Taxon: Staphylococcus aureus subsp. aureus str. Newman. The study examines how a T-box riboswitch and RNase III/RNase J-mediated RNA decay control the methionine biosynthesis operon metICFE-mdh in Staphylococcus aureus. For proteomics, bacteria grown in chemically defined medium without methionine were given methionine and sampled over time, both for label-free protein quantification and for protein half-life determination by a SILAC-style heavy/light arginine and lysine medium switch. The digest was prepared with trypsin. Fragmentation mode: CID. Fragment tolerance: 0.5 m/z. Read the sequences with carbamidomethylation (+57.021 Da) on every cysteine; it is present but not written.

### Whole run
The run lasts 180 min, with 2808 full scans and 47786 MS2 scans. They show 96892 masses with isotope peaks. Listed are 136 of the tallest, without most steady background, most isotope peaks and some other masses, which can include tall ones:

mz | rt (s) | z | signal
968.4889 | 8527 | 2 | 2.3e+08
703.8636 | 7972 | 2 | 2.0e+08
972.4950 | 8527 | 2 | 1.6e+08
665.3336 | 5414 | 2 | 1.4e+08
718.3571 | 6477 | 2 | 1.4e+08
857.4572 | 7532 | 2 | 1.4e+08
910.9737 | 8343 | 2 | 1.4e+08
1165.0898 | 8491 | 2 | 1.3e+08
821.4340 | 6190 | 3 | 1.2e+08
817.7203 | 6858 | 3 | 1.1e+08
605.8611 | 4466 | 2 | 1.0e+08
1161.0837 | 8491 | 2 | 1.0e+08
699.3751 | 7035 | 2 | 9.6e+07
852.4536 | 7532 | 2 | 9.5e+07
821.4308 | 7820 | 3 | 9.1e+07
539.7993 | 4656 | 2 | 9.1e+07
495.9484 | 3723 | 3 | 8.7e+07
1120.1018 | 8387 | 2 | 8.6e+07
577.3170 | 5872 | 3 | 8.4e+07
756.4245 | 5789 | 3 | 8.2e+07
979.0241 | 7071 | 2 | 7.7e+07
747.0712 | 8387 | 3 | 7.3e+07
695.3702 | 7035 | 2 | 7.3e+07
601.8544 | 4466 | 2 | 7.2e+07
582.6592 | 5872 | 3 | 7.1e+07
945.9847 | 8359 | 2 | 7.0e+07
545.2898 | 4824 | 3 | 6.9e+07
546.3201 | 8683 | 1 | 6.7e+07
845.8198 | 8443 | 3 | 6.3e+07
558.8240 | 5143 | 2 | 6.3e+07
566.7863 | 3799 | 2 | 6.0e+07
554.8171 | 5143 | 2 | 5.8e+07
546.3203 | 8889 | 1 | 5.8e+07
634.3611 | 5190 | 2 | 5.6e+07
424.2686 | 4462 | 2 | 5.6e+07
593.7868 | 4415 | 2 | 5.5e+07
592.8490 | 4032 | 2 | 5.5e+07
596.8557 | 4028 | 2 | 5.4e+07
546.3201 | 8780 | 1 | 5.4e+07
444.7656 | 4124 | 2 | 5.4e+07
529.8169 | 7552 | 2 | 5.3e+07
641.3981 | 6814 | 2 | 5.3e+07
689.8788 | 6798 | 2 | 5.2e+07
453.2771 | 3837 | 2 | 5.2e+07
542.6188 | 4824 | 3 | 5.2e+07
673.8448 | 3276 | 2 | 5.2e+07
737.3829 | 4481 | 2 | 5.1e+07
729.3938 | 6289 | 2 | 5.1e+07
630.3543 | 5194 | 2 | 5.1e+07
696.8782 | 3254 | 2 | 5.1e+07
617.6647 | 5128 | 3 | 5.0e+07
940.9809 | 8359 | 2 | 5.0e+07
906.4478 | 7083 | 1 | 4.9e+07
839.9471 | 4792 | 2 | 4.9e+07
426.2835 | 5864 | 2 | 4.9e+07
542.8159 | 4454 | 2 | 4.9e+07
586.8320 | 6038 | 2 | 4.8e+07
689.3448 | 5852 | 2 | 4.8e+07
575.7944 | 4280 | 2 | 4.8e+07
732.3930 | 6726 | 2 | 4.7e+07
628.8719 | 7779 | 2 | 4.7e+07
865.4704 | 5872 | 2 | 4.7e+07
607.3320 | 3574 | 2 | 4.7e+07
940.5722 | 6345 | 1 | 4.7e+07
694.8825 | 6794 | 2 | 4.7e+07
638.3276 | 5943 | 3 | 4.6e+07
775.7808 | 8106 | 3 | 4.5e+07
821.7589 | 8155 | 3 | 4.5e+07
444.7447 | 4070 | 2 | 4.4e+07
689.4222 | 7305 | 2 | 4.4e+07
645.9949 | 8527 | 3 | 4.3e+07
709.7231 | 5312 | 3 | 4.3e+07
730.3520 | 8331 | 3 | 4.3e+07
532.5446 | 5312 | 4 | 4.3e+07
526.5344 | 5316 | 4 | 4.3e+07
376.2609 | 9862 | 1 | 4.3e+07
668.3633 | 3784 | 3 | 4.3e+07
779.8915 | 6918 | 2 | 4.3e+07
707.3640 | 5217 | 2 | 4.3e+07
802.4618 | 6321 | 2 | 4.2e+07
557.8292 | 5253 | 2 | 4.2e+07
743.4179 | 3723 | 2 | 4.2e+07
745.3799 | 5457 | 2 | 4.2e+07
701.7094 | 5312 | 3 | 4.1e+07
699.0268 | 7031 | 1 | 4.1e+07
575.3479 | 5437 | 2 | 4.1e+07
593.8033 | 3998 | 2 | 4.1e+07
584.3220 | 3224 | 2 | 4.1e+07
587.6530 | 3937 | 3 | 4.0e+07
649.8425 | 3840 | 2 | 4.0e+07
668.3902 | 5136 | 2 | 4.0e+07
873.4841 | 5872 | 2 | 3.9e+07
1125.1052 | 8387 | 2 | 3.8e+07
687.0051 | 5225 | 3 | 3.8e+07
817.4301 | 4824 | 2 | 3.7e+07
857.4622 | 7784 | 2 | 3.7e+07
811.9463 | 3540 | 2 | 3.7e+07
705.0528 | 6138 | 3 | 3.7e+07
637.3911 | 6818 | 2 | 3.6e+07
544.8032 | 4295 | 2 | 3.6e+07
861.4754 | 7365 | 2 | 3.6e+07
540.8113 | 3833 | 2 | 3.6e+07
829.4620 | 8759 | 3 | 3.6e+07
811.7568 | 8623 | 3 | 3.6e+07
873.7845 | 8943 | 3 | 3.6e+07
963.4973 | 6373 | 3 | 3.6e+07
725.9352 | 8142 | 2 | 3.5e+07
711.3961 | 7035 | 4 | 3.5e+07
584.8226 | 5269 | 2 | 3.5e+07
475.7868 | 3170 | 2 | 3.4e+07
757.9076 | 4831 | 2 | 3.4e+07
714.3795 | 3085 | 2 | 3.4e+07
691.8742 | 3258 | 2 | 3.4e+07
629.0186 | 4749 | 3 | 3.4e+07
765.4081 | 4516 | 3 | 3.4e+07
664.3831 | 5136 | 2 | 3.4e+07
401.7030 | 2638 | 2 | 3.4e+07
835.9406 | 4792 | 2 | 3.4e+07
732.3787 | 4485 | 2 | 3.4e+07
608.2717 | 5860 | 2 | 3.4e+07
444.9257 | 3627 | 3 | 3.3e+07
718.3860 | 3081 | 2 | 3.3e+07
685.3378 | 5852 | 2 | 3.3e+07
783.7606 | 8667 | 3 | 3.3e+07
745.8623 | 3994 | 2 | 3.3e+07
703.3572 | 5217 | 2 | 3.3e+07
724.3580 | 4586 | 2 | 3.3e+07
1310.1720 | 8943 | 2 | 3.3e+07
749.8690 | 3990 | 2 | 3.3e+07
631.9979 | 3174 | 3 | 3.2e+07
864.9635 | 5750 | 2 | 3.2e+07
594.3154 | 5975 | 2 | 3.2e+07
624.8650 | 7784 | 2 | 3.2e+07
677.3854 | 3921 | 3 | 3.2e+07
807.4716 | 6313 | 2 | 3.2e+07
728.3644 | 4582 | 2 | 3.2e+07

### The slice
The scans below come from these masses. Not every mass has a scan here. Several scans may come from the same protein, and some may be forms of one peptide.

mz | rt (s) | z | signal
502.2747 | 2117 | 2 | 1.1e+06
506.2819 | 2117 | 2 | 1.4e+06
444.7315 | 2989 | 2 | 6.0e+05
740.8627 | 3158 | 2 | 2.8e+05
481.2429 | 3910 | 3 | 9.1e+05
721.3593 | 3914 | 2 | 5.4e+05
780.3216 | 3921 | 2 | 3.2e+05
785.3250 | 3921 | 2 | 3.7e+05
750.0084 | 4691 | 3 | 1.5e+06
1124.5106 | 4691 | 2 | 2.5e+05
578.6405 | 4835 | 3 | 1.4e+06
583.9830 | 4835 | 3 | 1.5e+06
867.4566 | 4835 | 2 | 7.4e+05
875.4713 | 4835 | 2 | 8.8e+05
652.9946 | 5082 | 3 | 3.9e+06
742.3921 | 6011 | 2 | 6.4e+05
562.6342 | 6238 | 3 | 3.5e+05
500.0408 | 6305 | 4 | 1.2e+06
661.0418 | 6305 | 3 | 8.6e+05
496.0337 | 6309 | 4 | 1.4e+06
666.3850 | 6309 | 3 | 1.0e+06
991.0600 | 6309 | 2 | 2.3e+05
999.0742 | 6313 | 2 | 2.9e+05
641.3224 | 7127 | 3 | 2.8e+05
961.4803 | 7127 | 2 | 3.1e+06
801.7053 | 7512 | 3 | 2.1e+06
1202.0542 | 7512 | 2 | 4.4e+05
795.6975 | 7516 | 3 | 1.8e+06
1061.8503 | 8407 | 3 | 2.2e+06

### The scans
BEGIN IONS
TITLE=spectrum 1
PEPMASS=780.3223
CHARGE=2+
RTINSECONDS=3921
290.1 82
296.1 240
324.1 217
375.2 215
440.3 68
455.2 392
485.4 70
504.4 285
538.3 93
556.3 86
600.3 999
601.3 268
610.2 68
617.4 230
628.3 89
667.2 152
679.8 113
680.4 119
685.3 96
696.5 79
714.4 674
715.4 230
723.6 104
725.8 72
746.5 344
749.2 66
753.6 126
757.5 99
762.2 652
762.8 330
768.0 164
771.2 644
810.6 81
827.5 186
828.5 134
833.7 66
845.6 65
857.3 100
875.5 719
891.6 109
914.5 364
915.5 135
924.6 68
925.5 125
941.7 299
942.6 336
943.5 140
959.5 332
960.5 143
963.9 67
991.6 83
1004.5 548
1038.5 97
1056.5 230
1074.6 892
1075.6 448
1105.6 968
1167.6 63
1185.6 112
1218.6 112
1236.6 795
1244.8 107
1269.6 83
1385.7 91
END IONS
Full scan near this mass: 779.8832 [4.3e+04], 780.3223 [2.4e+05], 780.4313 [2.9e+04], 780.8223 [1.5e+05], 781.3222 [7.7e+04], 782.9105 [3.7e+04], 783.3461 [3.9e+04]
Possible peptides: {"CYMTEEELEAER": "confident, 99%"}
Protein: Glutamate--tRNA ligase (gltX, A6QEI0)
Matched peaks:
mz,ion
600.3,y5-NH3
1105.6,y9
1236.6,y10
875.5,y7
771.2,precursor-H2O^2
1004.5,y8
455.2,b3
746.5,y6
504.4,y4
601.3,y5-NH3+i
296.1,a2
1056.5,b8
617.4,y5
324.1,b2
375.2,y3
667.2,b5-H2O
925.5,b7-H2O
1218.6,y10-H2O
1185.6,b9
1038.5,b8-H2O
685.3,b5
538.3,b4-H2O
1385.7,b11
556.3,b4
1167.6,b9-H2O

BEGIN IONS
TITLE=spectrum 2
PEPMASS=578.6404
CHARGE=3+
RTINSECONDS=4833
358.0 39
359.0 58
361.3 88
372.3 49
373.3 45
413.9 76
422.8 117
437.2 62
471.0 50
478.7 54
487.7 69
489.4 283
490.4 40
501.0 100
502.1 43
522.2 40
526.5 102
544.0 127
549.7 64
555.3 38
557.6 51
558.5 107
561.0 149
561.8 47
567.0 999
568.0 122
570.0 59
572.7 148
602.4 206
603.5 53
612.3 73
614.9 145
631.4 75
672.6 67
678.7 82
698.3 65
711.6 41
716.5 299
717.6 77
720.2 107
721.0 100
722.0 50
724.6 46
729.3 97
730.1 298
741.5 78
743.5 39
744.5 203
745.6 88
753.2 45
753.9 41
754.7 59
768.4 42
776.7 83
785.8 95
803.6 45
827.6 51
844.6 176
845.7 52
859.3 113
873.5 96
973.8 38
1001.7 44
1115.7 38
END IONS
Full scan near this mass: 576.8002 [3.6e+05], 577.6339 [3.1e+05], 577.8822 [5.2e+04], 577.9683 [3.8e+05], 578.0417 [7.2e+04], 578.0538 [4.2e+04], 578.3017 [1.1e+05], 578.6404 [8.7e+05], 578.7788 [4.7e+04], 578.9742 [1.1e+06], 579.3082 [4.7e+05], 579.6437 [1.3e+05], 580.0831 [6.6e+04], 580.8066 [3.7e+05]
Possible peptides: {"QFDKEIEQNIQTLK": "confident, 99%"}
Protein: Aspartate transaminase (NWMN_1871, A0A0H3K9C1)
Matched peaks:
mz,ion
567.0,b9^2
716.5,y6
730.1,y12^2
489.4,y4
602.4,y5
844.6,y7
572.7,precursor-H2O^3
544.0,y9^2
422.8,y7^2
501.0,b8-H2O^2
873.5,b7-NH3
361.3,y3
717.6,y6+i
631.4,b5-NH3
672.6,y11^2
603.5,y5+i
845.7,y7+i
803.6,y13^2
490.4,y4+i
743.5,b6-H2O

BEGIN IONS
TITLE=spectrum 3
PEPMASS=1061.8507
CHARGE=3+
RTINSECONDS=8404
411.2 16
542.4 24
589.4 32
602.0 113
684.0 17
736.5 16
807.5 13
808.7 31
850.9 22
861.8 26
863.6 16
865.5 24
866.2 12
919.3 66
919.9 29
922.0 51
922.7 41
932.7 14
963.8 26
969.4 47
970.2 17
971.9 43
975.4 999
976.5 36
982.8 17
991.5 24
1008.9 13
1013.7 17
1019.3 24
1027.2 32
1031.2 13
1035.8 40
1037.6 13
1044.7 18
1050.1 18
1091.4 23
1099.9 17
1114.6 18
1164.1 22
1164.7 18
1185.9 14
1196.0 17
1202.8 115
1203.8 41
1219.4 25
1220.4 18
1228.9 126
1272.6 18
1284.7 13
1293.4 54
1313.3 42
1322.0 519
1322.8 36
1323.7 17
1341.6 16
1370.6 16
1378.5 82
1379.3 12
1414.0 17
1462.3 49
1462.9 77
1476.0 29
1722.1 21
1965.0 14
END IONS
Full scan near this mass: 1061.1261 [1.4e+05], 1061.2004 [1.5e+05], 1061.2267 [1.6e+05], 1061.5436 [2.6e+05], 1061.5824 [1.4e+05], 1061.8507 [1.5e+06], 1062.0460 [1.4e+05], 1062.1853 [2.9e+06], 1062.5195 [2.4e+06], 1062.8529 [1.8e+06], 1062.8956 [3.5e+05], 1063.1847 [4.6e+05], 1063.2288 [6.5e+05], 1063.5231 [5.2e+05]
Possible peptides: {"EMPALGEEEQQVINGEQVPELMTHLFSK": "confident, 99%"}
Protein: Glutamate--tRNA ligase (gltX, A6QEI0)
Matched peaks:
mz,ion
975.4,y26^3
1322.0,y23^2
1228.9,y21^2
1202.8,y10
602.0,y10^2
1378.5,y24^2
919.3,y24^3
1293.4,y22^2
922.0,y16^2
1462.3,y26^2
971.9,y17^2
1203.8,y10+i
1035.8,y18^2
808.7,y14^2
1476.0,b26^2
865.5,y15^2
991.5,b18^2
542.4,b5
1164.1,y20^2

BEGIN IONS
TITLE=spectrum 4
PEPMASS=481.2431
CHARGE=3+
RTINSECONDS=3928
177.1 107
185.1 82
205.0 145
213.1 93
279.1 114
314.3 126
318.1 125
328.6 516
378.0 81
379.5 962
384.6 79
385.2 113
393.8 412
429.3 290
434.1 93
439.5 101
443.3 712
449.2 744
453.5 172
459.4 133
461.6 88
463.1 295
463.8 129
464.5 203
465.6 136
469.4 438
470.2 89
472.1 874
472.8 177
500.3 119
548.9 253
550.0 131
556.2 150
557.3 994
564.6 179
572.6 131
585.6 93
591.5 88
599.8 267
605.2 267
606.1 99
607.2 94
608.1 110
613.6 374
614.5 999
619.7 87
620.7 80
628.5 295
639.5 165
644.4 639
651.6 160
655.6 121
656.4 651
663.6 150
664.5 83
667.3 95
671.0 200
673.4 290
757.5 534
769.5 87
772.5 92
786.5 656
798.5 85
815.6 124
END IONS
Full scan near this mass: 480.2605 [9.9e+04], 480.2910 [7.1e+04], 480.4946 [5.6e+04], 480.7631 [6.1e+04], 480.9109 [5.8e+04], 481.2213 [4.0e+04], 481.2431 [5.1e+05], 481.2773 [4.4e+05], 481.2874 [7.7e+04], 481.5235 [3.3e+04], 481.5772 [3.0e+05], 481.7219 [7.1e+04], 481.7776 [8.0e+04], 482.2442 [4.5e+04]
Possible peptides: {"FGHMSLIVNEER[Label:13C(6)15N(4)]": "confident, 99%"}
Protein: Glutamate--tRNA ligase (gltX, A6QEI0)
Matched peaks:
mz,ion
557.3,y4
443.3,y3
786.5,b7
656.4,y5
393.8,b7^2
673.4,b6
314.3,y2 or a3
500.3,b9^2
177.1,a2
769.5,y6
619.7,y10^2
185.1,y1
384.6,b7-H2O^2

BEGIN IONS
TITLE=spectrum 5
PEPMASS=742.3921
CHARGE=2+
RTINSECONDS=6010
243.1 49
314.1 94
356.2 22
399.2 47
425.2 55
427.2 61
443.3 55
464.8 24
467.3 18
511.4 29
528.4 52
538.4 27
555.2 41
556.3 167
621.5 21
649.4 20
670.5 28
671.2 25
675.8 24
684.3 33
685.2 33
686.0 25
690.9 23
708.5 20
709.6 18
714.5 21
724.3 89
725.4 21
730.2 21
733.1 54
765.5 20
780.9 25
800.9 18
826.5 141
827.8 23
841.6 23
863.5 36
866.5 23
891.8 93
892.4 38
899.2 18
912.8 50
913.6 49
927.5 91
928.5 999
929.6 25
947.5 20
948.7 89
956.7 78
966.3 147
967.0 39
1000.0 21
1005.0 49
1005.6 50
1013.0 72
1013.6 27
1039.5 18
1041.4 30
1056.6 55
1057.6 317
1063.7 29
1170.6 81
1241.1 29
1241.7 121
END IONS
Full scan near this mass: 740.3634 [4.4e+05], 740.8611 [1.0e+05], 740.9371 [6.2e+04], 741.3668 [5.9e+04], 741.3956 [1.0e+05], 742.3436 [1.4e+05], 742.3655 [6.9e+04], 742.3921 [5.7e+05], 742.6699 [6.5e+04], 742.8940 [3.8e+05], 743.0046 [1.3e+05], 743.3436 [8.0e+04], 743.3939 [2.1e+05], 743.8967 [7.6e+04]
Possible peptides: {"LEALEPFESAEIK[Label:13C(6)15N(2)]": "confident, 99%"}
Protein: Glutamate--tRNA ligase (gltX, A6QEI0)
Matched peaks:
mz,ion
928.5,y8
1057.6,y9
556.3,b5
1241.7,y11
314.1,b3
1170.6,y10
427.2,b4
528.4,a5
243.1,b2
399.2,a4
464.8,y8^2
621.5,y11^2
1039.5,y9-H2O

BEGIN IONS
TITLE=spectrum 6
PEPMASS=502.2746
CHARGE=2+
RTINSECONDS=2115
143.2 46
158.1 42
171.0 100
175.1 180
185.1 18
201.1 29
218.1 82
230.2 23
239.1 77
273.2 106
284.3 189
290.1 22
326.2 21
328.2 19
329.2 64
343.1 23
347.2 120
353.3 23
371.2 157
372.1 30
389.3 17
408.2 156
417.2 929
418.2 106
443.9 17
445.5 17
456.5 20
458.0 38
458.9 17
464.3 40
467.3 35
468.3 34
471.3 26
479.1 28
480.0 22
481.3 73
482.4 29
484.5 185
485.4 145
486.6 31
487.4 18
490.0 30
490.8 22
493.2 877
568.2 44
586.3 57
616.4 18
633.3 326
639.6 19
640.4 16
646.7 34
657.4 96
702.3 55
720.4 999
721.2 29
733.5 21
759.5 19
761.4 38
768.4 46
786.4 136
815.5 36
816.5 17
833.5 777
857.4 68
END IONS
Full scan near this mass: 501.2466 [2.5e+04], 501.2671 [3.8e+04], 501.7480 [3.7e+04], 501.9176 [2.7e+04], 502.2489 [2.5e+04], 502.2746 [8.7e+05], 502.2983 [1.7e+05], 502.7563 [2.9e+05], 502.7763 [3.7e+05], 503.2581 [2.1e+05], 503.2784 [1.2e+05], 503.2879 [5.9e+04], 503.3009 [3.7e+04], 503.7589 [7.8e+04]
Possible peptides: {"GILSQSAEAK": "confident, 99%"}
Protein: Aspartate transaminase (NWMN_1871, A0A0H3K9C1)
Matched peaks:
mz,ion
720.4,y7
417.2,y8^2
493.2,precursor-H2O^2
833.5,y8
633.3,y6
284.3,b3
371.2,b4
408.2,y8-H2O^2
786.4,b8
347.2,y3
418.2,y4
171.0,b2
657.4,b7
218.1,y2
481.3,b5-H2O
857.4,b9
329.2,y3-H2O
586.3,b6
702.3,y7-H2O
768.4,b8-H2O
143.2,a2
568.2,b6-H2O
815.5,y8-H2O
372.1,b4+i
201.1,y2-NH3
721.2,y7+i
471.3,a5
353.3,b4-H2O
816.5,y8-H2O+i

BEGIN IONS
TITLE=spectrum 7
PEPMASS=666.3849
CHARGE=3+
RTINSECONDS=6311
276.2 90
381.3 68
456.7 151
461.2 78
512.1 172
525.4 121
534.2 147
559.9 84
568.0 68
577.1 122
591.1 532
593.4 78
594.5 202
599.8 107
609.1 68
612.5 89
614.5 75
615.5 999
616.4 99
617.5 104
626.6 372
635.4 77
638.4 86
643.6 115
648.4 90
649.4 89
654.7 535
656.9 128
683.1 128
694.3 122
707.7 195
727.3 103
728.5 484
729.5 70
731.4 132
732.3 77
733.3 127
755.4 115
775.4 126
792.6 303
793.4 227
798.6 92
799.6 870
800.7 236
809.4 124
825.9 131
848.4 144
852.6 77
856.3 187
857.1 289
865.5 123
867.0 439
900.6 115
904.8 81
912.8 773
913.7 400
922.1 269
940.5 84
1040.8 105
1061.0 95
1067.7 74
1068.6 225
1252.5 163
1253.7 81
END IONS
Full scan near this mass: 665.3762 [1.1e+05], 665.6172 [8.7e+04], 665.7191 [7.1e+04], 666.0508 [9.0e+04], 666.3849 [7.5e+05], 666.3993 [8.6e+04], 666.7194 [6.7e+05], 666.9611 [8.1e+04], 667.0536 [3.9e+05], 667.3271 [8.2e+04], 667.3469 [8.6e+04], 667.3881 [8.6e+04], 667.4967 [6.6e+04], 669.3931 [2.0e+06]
Possible peptides: {"QK[Label:13C(6)15N(2)]DTETVFQLALPHLIK[Label:13C(6)15N(2)]": "confident, 99%"}
Protein: Glutamate--tRNA ligase (gltX, A6QEI0)
Matched peaks:
mz,ion
615.5,y5
799.6,y7
912.8,y8
591.1,b10-H2O^2
728.5,y6
867.0,y15^2
913.7,y8+i
626.6,b11-H2O^2
792.6,b7-H2O
922.1,b16^2
800.7,y7+i
594.5,y10^2
456.7,y8^2
731.4,b13-H2O^2
683.1,b12-H2O^2
809.4,y14^2 or b14^2
865.5,b15^2
694.3,b6-NH3 or y12^2
599.8,b10^2
1040.8,y9
616.4,y5+i
593.4,b5-NH3
1067.7,b9-H2O
729.5,y6+i
381.3,y3

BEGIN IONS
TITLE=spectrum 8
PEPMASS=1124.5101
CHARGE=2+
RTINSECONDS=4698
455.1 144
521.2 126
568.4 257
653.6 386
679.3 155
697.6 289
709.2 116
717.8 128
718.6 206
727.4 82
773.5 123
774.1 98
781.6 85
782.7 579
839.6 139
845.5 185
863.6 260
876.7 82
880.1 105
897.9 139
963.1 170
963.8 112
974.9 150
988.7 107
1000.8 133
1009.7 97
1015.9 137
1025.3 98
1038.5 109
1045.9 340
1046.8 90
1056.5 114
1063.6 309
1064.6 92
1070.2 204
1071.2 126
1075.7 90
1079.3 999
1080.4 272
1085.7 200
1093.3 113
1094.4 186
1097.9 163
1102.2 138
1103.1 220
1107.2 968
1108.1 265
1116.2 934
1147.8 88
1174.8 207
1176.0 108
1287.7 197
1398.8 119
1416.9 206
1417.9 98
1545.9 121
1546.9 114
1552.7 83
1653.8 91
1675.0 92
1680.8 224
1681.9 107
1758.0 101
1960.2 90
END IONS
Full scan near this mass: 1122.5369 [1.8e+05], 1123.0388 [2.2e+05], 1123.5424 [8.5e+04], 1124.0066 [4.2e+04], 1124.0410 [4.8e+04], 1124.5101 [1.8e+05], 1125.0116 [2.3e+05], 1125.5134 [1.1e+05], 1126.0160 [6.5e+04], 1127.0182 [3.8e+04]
Compared with scan 1, the neutral mass is about 688.38 Da heavier. The peaks in common include that scan's b3 and b8. Shifted by that mass: scan 1's y3 to 1063.6 (y9 here).
Possible peptides: {"CYMTEEELEAER[Label:13C(6)15N(4)]EAQIAR[Label:13C(6)15N(4)]": "confident, 99%"}
Protein: Glutamate--tRNA ligase (gltX, A6QEI0)
Matched peaks:
mz,ion
782.7,y13^2
653.6,y11^2
1063.6,y9
697.6,y6
863.6,y7
568.4,y5
1680.8,b13
1174.8,y10-H2O
845.5,y7-H2O
963.1,y16^2
455.1,b3
1545.9,y13-H2O
1056.5,b8
1546.9,y13-H2O+i
1038.5,b8-H2O
1176.0,y10-H2O+i
1681.9,b13+i
1675.0,y14-H2O
1064.6,y9+i

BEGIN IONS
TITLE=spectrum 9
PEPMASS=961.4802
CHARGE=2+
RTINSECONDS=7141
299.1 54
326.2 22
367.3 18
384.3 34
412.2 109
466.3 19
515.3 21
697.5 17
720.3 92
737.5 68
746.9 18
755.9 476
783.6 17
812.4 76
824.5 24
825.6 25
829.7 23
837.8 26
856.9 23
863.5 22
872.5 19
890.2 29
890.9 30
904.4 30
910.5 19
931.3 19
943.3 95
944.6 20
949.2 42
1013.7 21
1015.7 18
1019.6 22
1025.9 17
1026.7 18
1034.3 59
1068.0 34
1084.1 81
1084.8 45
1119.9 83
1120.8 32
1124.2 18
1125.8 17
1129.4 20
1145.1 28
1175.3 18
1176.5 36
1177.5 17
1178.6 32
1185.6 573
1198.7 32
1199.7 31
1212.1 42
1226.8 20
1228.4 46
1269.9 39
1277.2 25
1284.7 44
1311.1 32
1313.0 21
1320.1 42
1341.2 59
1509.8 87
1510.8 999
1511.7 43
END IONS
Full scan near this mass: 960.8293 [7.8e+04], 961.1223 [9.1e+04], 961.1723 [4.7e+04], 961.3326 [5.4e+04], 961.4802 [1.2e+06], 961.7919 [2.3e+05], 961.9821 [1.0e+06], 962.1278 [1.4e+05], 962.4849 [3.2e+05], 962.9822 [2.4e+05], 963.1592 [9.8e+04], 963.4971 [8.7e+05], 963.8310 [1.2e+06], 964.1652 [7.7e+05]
Possible peptides: {"ANLIPEVPSEEDLSWGR[Label:13C(6)15N(4)]": "fairly confident, 90%"}
Protein: Glutamate--tRNA ligase (gltX, A6QEI0)
Matched peaks:
mz,ion
1510.8,y13
1185.6,y10
755.9,y13^2
412.2,b4
720.3,b7-NH3
812.4,y14^2
737.5,b7
299.1,b3
1284.7,y11
1511.7,y13+i
384.3,a4
904.4,b9-NH3
515.3,y4
872.5,y7

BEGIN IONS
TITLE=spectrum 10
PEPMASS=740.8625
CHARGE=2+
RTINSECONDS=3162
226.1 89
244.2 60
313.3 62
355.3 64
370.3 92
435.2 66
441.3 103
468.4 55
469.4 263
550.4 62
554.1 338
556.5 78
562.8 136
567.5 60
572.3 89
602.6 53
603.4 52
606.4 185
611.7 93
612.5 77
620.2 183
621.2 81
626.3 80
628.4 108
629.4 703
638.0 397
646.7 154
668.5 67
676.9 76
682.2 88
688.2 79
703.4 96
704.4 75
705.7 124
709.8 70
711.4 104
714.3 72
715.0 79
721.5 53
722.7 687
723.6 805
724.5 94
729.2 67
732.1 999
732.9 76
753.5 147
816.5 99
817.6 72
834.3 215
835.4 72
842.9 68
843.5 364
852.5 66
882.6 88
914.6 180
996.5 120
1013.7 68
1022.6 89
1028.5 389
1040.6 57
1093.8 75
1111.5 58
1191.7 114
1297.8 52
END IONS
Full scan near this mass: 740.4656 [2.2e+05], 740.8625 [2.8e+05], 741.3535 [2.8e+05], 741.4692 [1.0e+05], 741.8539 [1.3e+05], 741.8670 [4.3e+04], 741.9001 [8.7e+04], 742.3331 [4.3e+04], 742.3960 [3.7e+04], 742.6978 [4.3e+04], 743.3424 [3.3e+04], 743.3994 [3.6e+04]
Possible peptides: {"STTYNATIGMATNK[Label:13C(6)15N(2)]": "confident, 99%"}
Protein: Aspartate transaminase (NWMN_1871, A0A0H3K9C1)
Matched peaks:
mz,ion
732.1,precursor-H2O^2
629.4,y6
638.0,y12-H2O^2
1028.5,y10
843.5,y8
620.2,b6-H2O
914.6,y9
1191.7,y11
711.4,a7
441.3,y4
370.3,y3
1022.6,b10-H2O
572.3,y5
621.2,b6-H2O+i
435.2,b4-H2O
852.5,b8
550.4,b5-NH3
1111.5,b11
1040.6,b10
721.5,b7-H2O

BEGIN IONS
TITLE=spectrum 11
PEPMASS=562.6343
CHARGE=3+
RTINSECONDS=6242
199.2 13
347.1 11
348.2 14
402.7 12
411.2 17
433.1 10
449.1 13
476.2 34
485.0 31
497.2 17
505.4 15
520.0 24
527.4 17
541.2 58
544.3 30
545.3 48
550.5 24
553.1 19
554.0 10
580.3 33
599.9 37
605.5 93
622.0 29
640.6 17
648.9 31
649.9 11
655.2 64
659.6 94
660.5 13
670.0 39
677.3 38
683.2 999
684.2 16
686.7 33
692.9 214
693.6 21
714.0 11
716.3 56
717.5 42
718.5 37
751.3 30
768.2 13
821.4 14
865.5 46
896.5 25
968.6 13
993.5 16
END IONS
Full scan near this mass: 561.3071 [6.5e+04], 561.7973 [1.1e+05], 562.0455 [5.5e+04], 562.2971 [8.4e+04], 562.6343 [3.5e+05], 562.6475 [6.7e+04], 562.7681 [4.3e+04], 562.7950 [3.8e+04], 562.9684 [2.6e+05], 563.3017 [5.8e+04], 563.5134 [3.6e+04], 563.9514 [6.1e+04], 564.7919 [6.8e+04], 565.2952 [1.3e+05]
Possible peptides: {"R[Label:13C(6)15N(4)]DGQILQFIEQYR[Label:13C(6)15N(4)]": "confident, 99%"}
Protein: Glutamate--tRNA ligase (gltX, A6QEI0)
Matched peaks:
mz,ion
605.5,y4
865.5,y6
670.0,b11^2
580.3,b5
485.0,b8^2
993.5,y7
968.6,b8

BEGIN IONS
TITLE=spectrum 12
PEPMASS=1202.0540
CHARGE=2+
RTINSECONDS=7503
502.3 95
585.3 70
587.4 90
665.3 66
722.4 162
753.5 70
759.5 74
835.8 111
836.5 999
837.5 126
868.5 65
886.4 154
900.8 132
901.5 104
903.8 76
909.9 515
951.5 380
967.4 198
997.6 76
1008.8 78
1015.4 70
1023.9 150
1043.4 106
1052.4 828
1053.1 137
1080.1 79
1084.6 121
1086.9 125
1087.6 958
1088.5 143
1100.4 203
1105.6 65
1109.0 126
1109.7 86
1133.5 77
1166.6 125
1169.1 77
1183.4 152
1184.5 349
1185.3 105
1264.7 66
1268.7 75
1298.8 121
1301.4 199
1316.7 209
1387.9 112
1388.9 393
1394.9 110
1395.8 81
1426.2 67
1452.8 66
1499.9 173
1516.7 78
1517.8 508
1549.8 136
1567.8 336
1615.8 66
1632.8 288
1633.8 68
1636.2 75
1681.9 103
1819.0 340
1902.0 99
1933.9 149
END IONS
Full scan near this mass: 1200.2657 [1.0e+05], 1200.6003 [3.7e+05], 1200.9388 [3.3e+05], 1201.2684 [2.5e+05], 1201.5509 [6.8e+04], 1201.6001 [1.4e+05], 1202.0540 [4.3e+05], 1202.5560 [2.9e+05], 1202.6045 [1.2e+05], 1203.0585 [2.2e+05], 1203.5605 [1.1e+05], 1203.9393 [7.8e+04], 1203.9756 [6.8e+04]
Possible peptides: {"WLGLDWDESVDK[Label:13C(6)15N(2)]DNGYGPYR[Label:13C(6)15N(4)]": "confident, 99%"}
Protein: Glutamate--tRNA ligase (gltX, A6QEI0)
Matched peaks:
mz,ion
836.5,y7
1087.6,y9
1052.4,y18^2
909.9,y15^2
1517.8,y13
1388.9,y12
951.5,y8
1819.0,y15
1567.8,b13
1632.8,y14
1316.7,b11
967.4,y16^2
1499.9,y13-H2O
722.4,y6
886.4,b7
1023.9,y17^2
1933.9,y16
1088.5,y9+i
1549.8,b13-H2O
1109.0,y19^2
837.5,y7+i
1084.6,b9-H2O
1681.9,b14
1902.0,b16
502.3,y4
997.6,b8-H2O
759.5,y13^2
585.3,b5
1015.4,b8
753.5,b6-H2O
1633.8,y14+i
1615.8,y14-NH3
665.3,y5
1452.8,b12
868.5,b7-H2O

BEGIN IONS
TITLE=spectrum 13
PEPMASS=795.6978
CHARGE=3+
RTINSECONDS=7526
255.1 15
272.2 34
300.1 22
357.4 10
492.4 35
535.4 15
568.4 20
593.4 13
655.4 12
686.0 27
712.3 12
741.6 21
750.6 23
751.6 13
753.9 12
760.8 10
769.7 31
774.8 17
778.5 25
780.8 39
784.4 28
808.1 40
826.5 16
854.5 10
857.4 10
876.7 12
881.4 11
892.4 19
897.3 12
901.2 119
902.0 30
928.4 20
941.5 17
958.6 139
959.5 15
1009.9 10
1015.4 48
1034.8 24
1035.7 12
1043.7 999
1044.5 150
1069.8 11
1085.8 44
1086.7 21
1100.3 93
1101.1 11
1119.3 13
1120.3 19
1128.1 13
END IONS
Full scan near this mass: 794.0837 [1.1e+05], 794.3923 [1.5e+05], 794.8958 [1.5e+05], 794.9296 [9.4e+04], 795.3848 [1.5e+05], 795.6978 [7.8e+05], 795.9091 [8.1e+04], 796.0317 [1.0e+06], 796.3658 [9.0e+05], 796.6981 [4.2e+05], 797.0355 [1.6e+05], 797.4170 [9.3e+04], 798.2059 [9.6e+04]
Compared with scan 12, this peptide measures about 18.02 Da lighter. Moved by the same mass, divided by the ion's charge: scan 12's y13^2 to 750.6, y15^2 to 901.2, y16^2 to 958.6, y18^2 to 1043.7, y19^2 to 1100.3.
Possible peptides: {"WLGLDWDESVDKDNGYGPYR": "confident, 99%"}
Protein: Glutamate--tRNA ligase (gltX, A6QEI0)
Matched peaks:
mz,ion
1043.7,y18^2
958.6,y16^2
901.2,y15^2
1100.3,y19^2
780.8,b13^2
492.4,y4
272.2,a2
686.0,y12^2
750.6,y13^2
300.1,b2

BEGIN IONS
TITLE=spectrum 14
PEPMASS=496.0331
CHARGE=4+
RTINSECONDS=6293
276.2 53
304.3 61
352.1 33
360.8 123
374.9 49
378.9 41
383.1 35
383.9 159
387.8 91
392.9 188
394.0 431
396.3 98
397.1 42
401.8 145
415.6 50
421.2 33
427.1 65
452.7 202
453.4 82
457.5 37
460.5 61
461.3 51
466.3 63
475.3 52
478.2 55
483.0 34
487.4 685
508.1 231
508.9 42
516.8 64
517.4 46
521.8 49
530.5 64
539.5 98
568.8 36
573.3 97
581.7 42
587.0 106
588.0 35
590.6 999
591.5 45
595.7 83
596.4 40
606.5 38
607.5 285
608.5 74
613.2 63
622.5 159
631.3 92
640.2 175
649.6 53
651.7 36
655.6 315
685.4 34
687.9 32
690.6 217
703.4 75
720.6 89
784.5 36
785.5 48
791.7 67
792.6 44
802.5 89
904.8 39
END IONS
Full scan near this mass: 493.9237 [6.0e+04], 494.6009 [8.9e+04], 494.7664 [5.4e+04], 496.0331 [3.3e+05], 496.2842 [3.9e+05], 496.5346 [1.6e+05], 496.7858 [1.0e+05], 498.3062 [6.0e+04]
Possible peptides: {"QKDTETVFQLALPHLIK": "confident, 99%"}
Protein: Glutamate--tRNA ligase (gltX, A6QEI0)
Matched peaks:
mz,ion
590.6,y10^2
394.0,y10^3
607.5,y5
690.6,y12^2
452.7,y8^2
640.2,y11^2
622.5,b11-H2O^2
401.8,b7^2
360.8,y6^2
587.0,b10-H2O^2
539.5,b9^2
396.3,y7^2
631.3,b11^2
802.5,b7
720.6,y6
595.7,b10^2
703.4,b6
608.5,y5+i
791.7,y7
792.6,y7+i
784.5,b7-H2O
685.4,b6-H2O

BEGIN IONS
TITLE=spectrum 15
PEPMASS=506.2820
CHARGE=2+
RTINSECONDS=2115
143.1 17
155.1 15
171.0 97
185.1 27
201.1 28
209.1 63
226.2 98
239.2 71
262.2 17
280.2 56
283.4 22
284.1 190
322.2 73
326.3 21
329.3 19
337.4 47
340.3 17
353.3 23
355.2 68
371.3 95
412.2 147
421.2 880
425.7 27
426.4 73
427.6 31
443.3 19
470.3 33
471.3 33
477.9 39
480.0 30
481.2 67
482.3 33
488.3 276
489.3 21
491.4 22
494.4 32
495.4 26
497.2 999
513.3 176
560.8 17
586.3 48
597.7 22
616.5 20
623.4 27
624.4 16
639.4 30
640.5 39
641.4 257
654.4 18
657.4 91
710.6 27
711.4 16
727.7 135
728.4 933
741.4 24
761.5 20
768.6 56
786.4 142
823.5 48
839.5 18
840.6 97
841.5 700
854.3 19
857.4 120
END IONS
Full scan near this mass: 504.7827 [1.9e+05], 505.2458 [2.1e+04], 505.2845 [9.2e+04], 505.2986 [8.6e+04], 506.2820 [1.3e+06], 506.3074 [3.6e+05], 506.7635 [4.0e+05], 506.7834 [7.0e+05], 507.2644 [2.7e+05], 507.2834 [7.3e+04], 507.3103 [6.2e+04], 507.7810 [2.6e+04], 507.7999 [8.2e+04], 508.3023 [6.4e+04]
Against scan 6, this peptide measures about 8.01 Da heavier. Recurring here: that scan's b2, b3, b4, b6, b7, b8 and b9. Shifted by that mass: that scan's y2 to 226.2, y3 to 355.2, y4 to 426.4, y6 to 641.4, y7 to 728.4.
Possible peptides: {"GILSQSAEAK[Label:13C(6)15N(2)]": "confident, 99%"}
Protein: Aspartate transaminase (NWMN_1871, A0A0H3K9C1)
Matched peaks:
mz,ion
497.2,precursor-H2O^2
728.4,y7
421.2,y8^2
841.5,y8
641.4,y6
284.1,b3
513.3,y5
786.4,b8
857.4,b9
226.2,y2
171.0,b2
840.6,b9-NH3
371.3,b4
657.4,b7
426.4,y4
355.2,y3
481.2,b5-H2O
209.1,y2-NH3
586.3,b6
823.5,y8-H2O
477.9,y9^2
639.4,b7-H2O
623.4,y6-H2O
353.3,b4-H2O
839.5,b9-H2O
155.1,y1

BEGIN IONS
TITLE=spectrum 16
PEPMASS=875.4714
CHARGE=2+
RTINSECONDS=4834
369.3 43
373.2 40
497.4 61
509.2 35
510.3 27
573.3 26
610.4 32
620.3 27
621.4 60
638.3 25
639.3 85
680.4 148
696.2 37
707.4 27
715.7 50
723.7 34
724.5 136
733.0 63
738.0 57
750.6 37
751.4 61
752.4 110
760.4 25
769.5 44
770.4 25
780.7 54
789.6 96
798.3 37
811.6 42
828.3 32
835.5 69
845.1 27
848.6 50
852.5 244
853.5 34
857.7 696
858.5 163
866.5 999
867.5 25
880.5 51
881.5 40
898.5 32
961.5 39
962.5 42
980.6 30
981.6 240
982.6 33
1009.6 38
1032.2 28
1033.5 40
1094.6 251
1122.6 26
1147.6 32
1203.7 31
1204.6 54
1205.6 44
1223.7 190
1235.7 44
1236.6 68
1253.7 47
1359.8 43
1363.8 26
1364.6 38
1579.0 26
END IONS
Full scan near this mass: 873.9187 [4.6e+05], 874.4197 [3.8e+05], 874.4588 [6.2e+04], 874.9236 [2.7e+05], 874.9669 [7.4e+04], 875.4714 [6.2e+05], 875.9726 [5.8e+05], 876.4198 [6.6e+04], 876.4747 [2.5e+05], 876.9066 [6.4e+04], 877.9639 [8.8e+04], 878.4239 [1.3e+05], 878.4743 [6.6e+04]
Against scan 2, this peptide measures about 16.03 Da heavier. Moved by the same mass, divided by the ion's charge: scan 2's y11^2 to 680.4, y12^2 to 738.0, y13^2 to 811.6.
Possible peptides: {"QFDK[Label:13C(6)15N(2)]EIEQNIQTLK[Label:13C(6)15N(2)]": "confident, 99%"}
Protein: Aspartate transaminase (NWMN_1871, A0A0H3K9C1)
Matched peaks:
mz,ion
866.5,precursor-H2O^2
1094.6,y9
852.5,y7
981.6,y8
1223.7,y10
680.4,y11^2
724.5,y6
752.4,b6-NH3
789.6,b13-H2O^2
639.3,b5-NH3
835.5,y7-NH3
1236.6,b10-NH3
497.4,y4
751.4,b6-H2O
738.0,y12^2
880.5,b7-H2O
1253.7,b10
769.5,b6
1235.7,b10-H2O
1359.8,y11
369.3,y3
811.6,y13^2
373.2,b3-H2O
1009.6,b8-NH3
1364.6,b11-NH3
509.2,b4-H2O
853.5,y7+i
982.6,y8+i
610.4,y5
898.5,b7
707.4,y6-NH3
1363.8,b11-H2O
1579.0,b13-NH3
1122.6,b9-H2O
638.3,b5-H2O
770.4,b6+i

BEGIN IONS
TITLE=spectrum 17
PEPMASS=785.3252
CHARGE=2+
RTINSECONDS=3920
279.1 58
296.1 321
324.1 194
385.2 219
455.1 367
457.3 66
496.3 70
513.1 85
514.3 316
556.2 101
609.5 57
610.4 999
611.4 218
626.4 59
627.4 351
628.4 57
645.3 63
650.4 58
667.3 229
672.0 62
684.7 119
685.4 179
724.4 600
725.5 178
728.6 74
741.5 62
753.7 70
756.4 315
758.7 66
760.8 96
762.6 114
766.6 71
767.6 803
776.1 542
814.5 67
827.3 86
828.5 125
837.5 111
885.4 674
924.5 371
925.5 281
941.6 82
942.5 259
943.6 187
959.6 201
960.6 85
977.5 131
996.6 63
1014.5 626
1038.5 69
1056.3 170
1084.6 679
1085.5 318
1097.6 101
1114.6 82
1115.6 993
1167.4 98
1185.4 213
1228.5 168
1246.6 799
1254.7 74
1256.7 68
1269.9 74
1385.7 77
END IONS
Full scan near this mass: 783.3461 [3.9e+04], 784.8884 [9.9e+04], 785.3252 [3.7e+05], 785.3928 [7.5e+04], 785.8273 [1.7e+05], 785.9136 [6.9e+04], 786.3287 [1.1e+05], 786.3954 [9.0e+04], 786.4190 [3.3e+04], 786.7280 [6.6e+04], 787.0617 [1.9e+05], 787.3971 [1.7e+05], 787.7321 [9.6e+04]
Compared with scan 1, this peptide measures about 10.01 Da heavier. Shared peaks include scan 1's b2, b3, b4, b5, b8, b9 and b11. Moved by the same mass: scan 1's y3 to 385.2, y4 to 514.3, y5 to 627.4, y6 to 756.4, y7 to 885.4.
Possible peptides: {"CYMTEEELEAER[Label:13C(6)15N(4)]": "confident, 99%"}
Protein: Glutamate--tRNA ligase (gltX, A6QEI0)
Matched peaks:
mz,ion
610.4,y5-NH3
1115.6,y9
1246.6,y10
885.4,y7
1014.5,y8
776.1,precursor-H2O^2
455.1,b3
627.4,y5
296.1,a2
514.3,y4
756.4,y6
667.3,b5-H2O
385.2,y3
611.4,y5-NH3+i
1185.4,b9
324.1,b2
685.4,b5
1056.3,b8
1228.5,a10 or y10-H2O
1097.6,y9-H2O
556.2,b4
1167.4,b9-H2O
1385.7,b11
496.3,y4-H2O
1038.5,b8-H2O
814.5,b6
996.6,y8-H2O
628.4,y5+i
609.5,y5-H2O

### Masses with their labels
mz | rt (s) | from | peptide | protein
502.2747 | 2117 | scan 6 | GILSQSAEAK | Aspartate transaminase (A0A0H3K9C1)
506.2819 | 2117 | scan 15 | GILSQSAEAK[Label:13C(6)15N(2)] | Aspartate transaminase (A0A0H3K9C1)
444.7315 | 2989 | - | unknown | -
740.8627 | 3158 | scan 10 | STTYNATIGMATNK[Label:13C(6)15N(2)] | Aspartate transaminase (A0A0H3K9C1)
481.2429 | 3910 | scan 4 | FGHMSLIVNEER[Label:13C(6)15N(4)] | gltX
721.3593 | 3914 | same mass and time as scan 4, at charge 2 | FGHMSLIVNEER[Label:13C(6)15N(4)] | gltX
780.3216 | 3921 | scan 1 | CYMTEEELEAER | gltX
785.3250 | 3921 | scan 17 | CYMTEEELEAER[Label:13C(6)15N(4)] | gltX
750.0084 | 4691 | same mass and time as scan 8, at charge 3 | CYMTEEELEAER[Label:13C(6)15N(4)]EAQIAR[Label:13C(6)15N(4)] | gltX
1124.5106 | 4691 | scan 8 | CYMTEEELEAER[Label:13C(6)15N(4)]EAQIAR[Label:13C(6)15N(4)] | gltX
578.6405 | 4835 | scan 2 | QFDKEIEQNIQTLK | Aspartate transaminase (A0A0H3K9C1)
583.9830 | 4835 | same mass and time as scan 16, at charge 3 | QFDK[Label:13C(6)15N(2)]EIEQNIQTLK[Label:13C(6)15N(2)] | Aspartate transaminase (A0A0H3K9C1)
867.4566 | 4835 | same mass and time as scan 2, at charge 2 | QFDKEIEQNIQTLK | Aspartate transaminase (A0A0H3K9C1)
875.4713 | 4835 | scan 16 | QFDK[Label:13C(6)15N(2)]EIEQNIQTLK[Label:13C(6)15N(2)] | Aspartate transaminase (A0A0H3K9C1)
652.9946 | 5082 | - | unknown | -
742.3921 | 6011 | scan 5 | LEALEPFESAEIK[Label:13C(6)15N(2)] | gltX
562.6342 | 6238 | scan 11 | R[Label:13C(6)15N(4)]DGQILQFIEQYR[Label:13C(6)15N(4)] | gltX
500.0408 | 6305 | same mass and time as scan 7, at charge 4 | QK[Label:13C(6)15N(2)]DTETVFQLALPHLIK[Label:13C(6)15N(2)] | gltX
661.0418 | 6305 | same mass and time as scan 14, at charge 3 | QKDTETVFQLALPHLIK | gltX
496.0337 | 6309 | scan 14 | QKDTETVFQLALPHLIK | gltX
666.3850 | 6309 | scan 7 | QK[Label:13C(6)15N(2)]DTETVFQLALPHLIK[Label:13C(6)15N(2)] | gltX
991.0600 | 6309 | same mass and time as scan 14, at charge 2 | QKDTETVFQLALPHLIK | gltX
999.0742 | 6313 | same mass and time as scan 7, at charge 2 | QK[Label:13C(6)15N(2)]DTETVFQLALPHLIK[Label:13C(6)15N(2)] | gltX
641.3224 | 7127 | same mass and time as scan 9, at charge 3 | ANLIPEVPSEEDLSWGR[Label:13C(6)15N(4)] | gltX
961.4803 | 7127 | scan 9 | ANLIPEVPSEEDLSWGR[Label:13C(6)15N(4)] | gltX
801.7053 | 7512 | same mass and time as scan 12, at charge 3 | WLGLDWDESVDK[Label:13C(6)15N(2)]DNGYGPYR[Label:13C(6)15N(4)] | gltX
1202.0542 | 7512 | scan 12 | WLGLDWDESVDK[Label:13C(6)15N(2)]DNGYGPYR[Label:13C(6)15N(4)] | gltX
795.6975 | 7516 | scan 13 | WLGLDWDESVDKDNGYGPYR | gltX
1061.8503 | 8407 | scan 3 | EMPALGEEEQQVINGEQVPELMTHLFSK | gltX

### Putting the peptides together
- Scans 1, 3, 4, 5, 7, 8, 9, 11, 12, 13, 14 and 17: 9 peptides of Glutamate--tRNA ligase (gltX, A6QEI0). These scans cover residues 65-84, 108-125, 239-250, 256-268, 331-364 and 390-430 of its 484 residues.
- Scans 2, 6, 10, 15 and 16: 3 peptides of Aspartate transaminase (NWMN_1871, A0A0H3K9C1). These scans cover residues 35-58 and 326-339 of its 428 residues.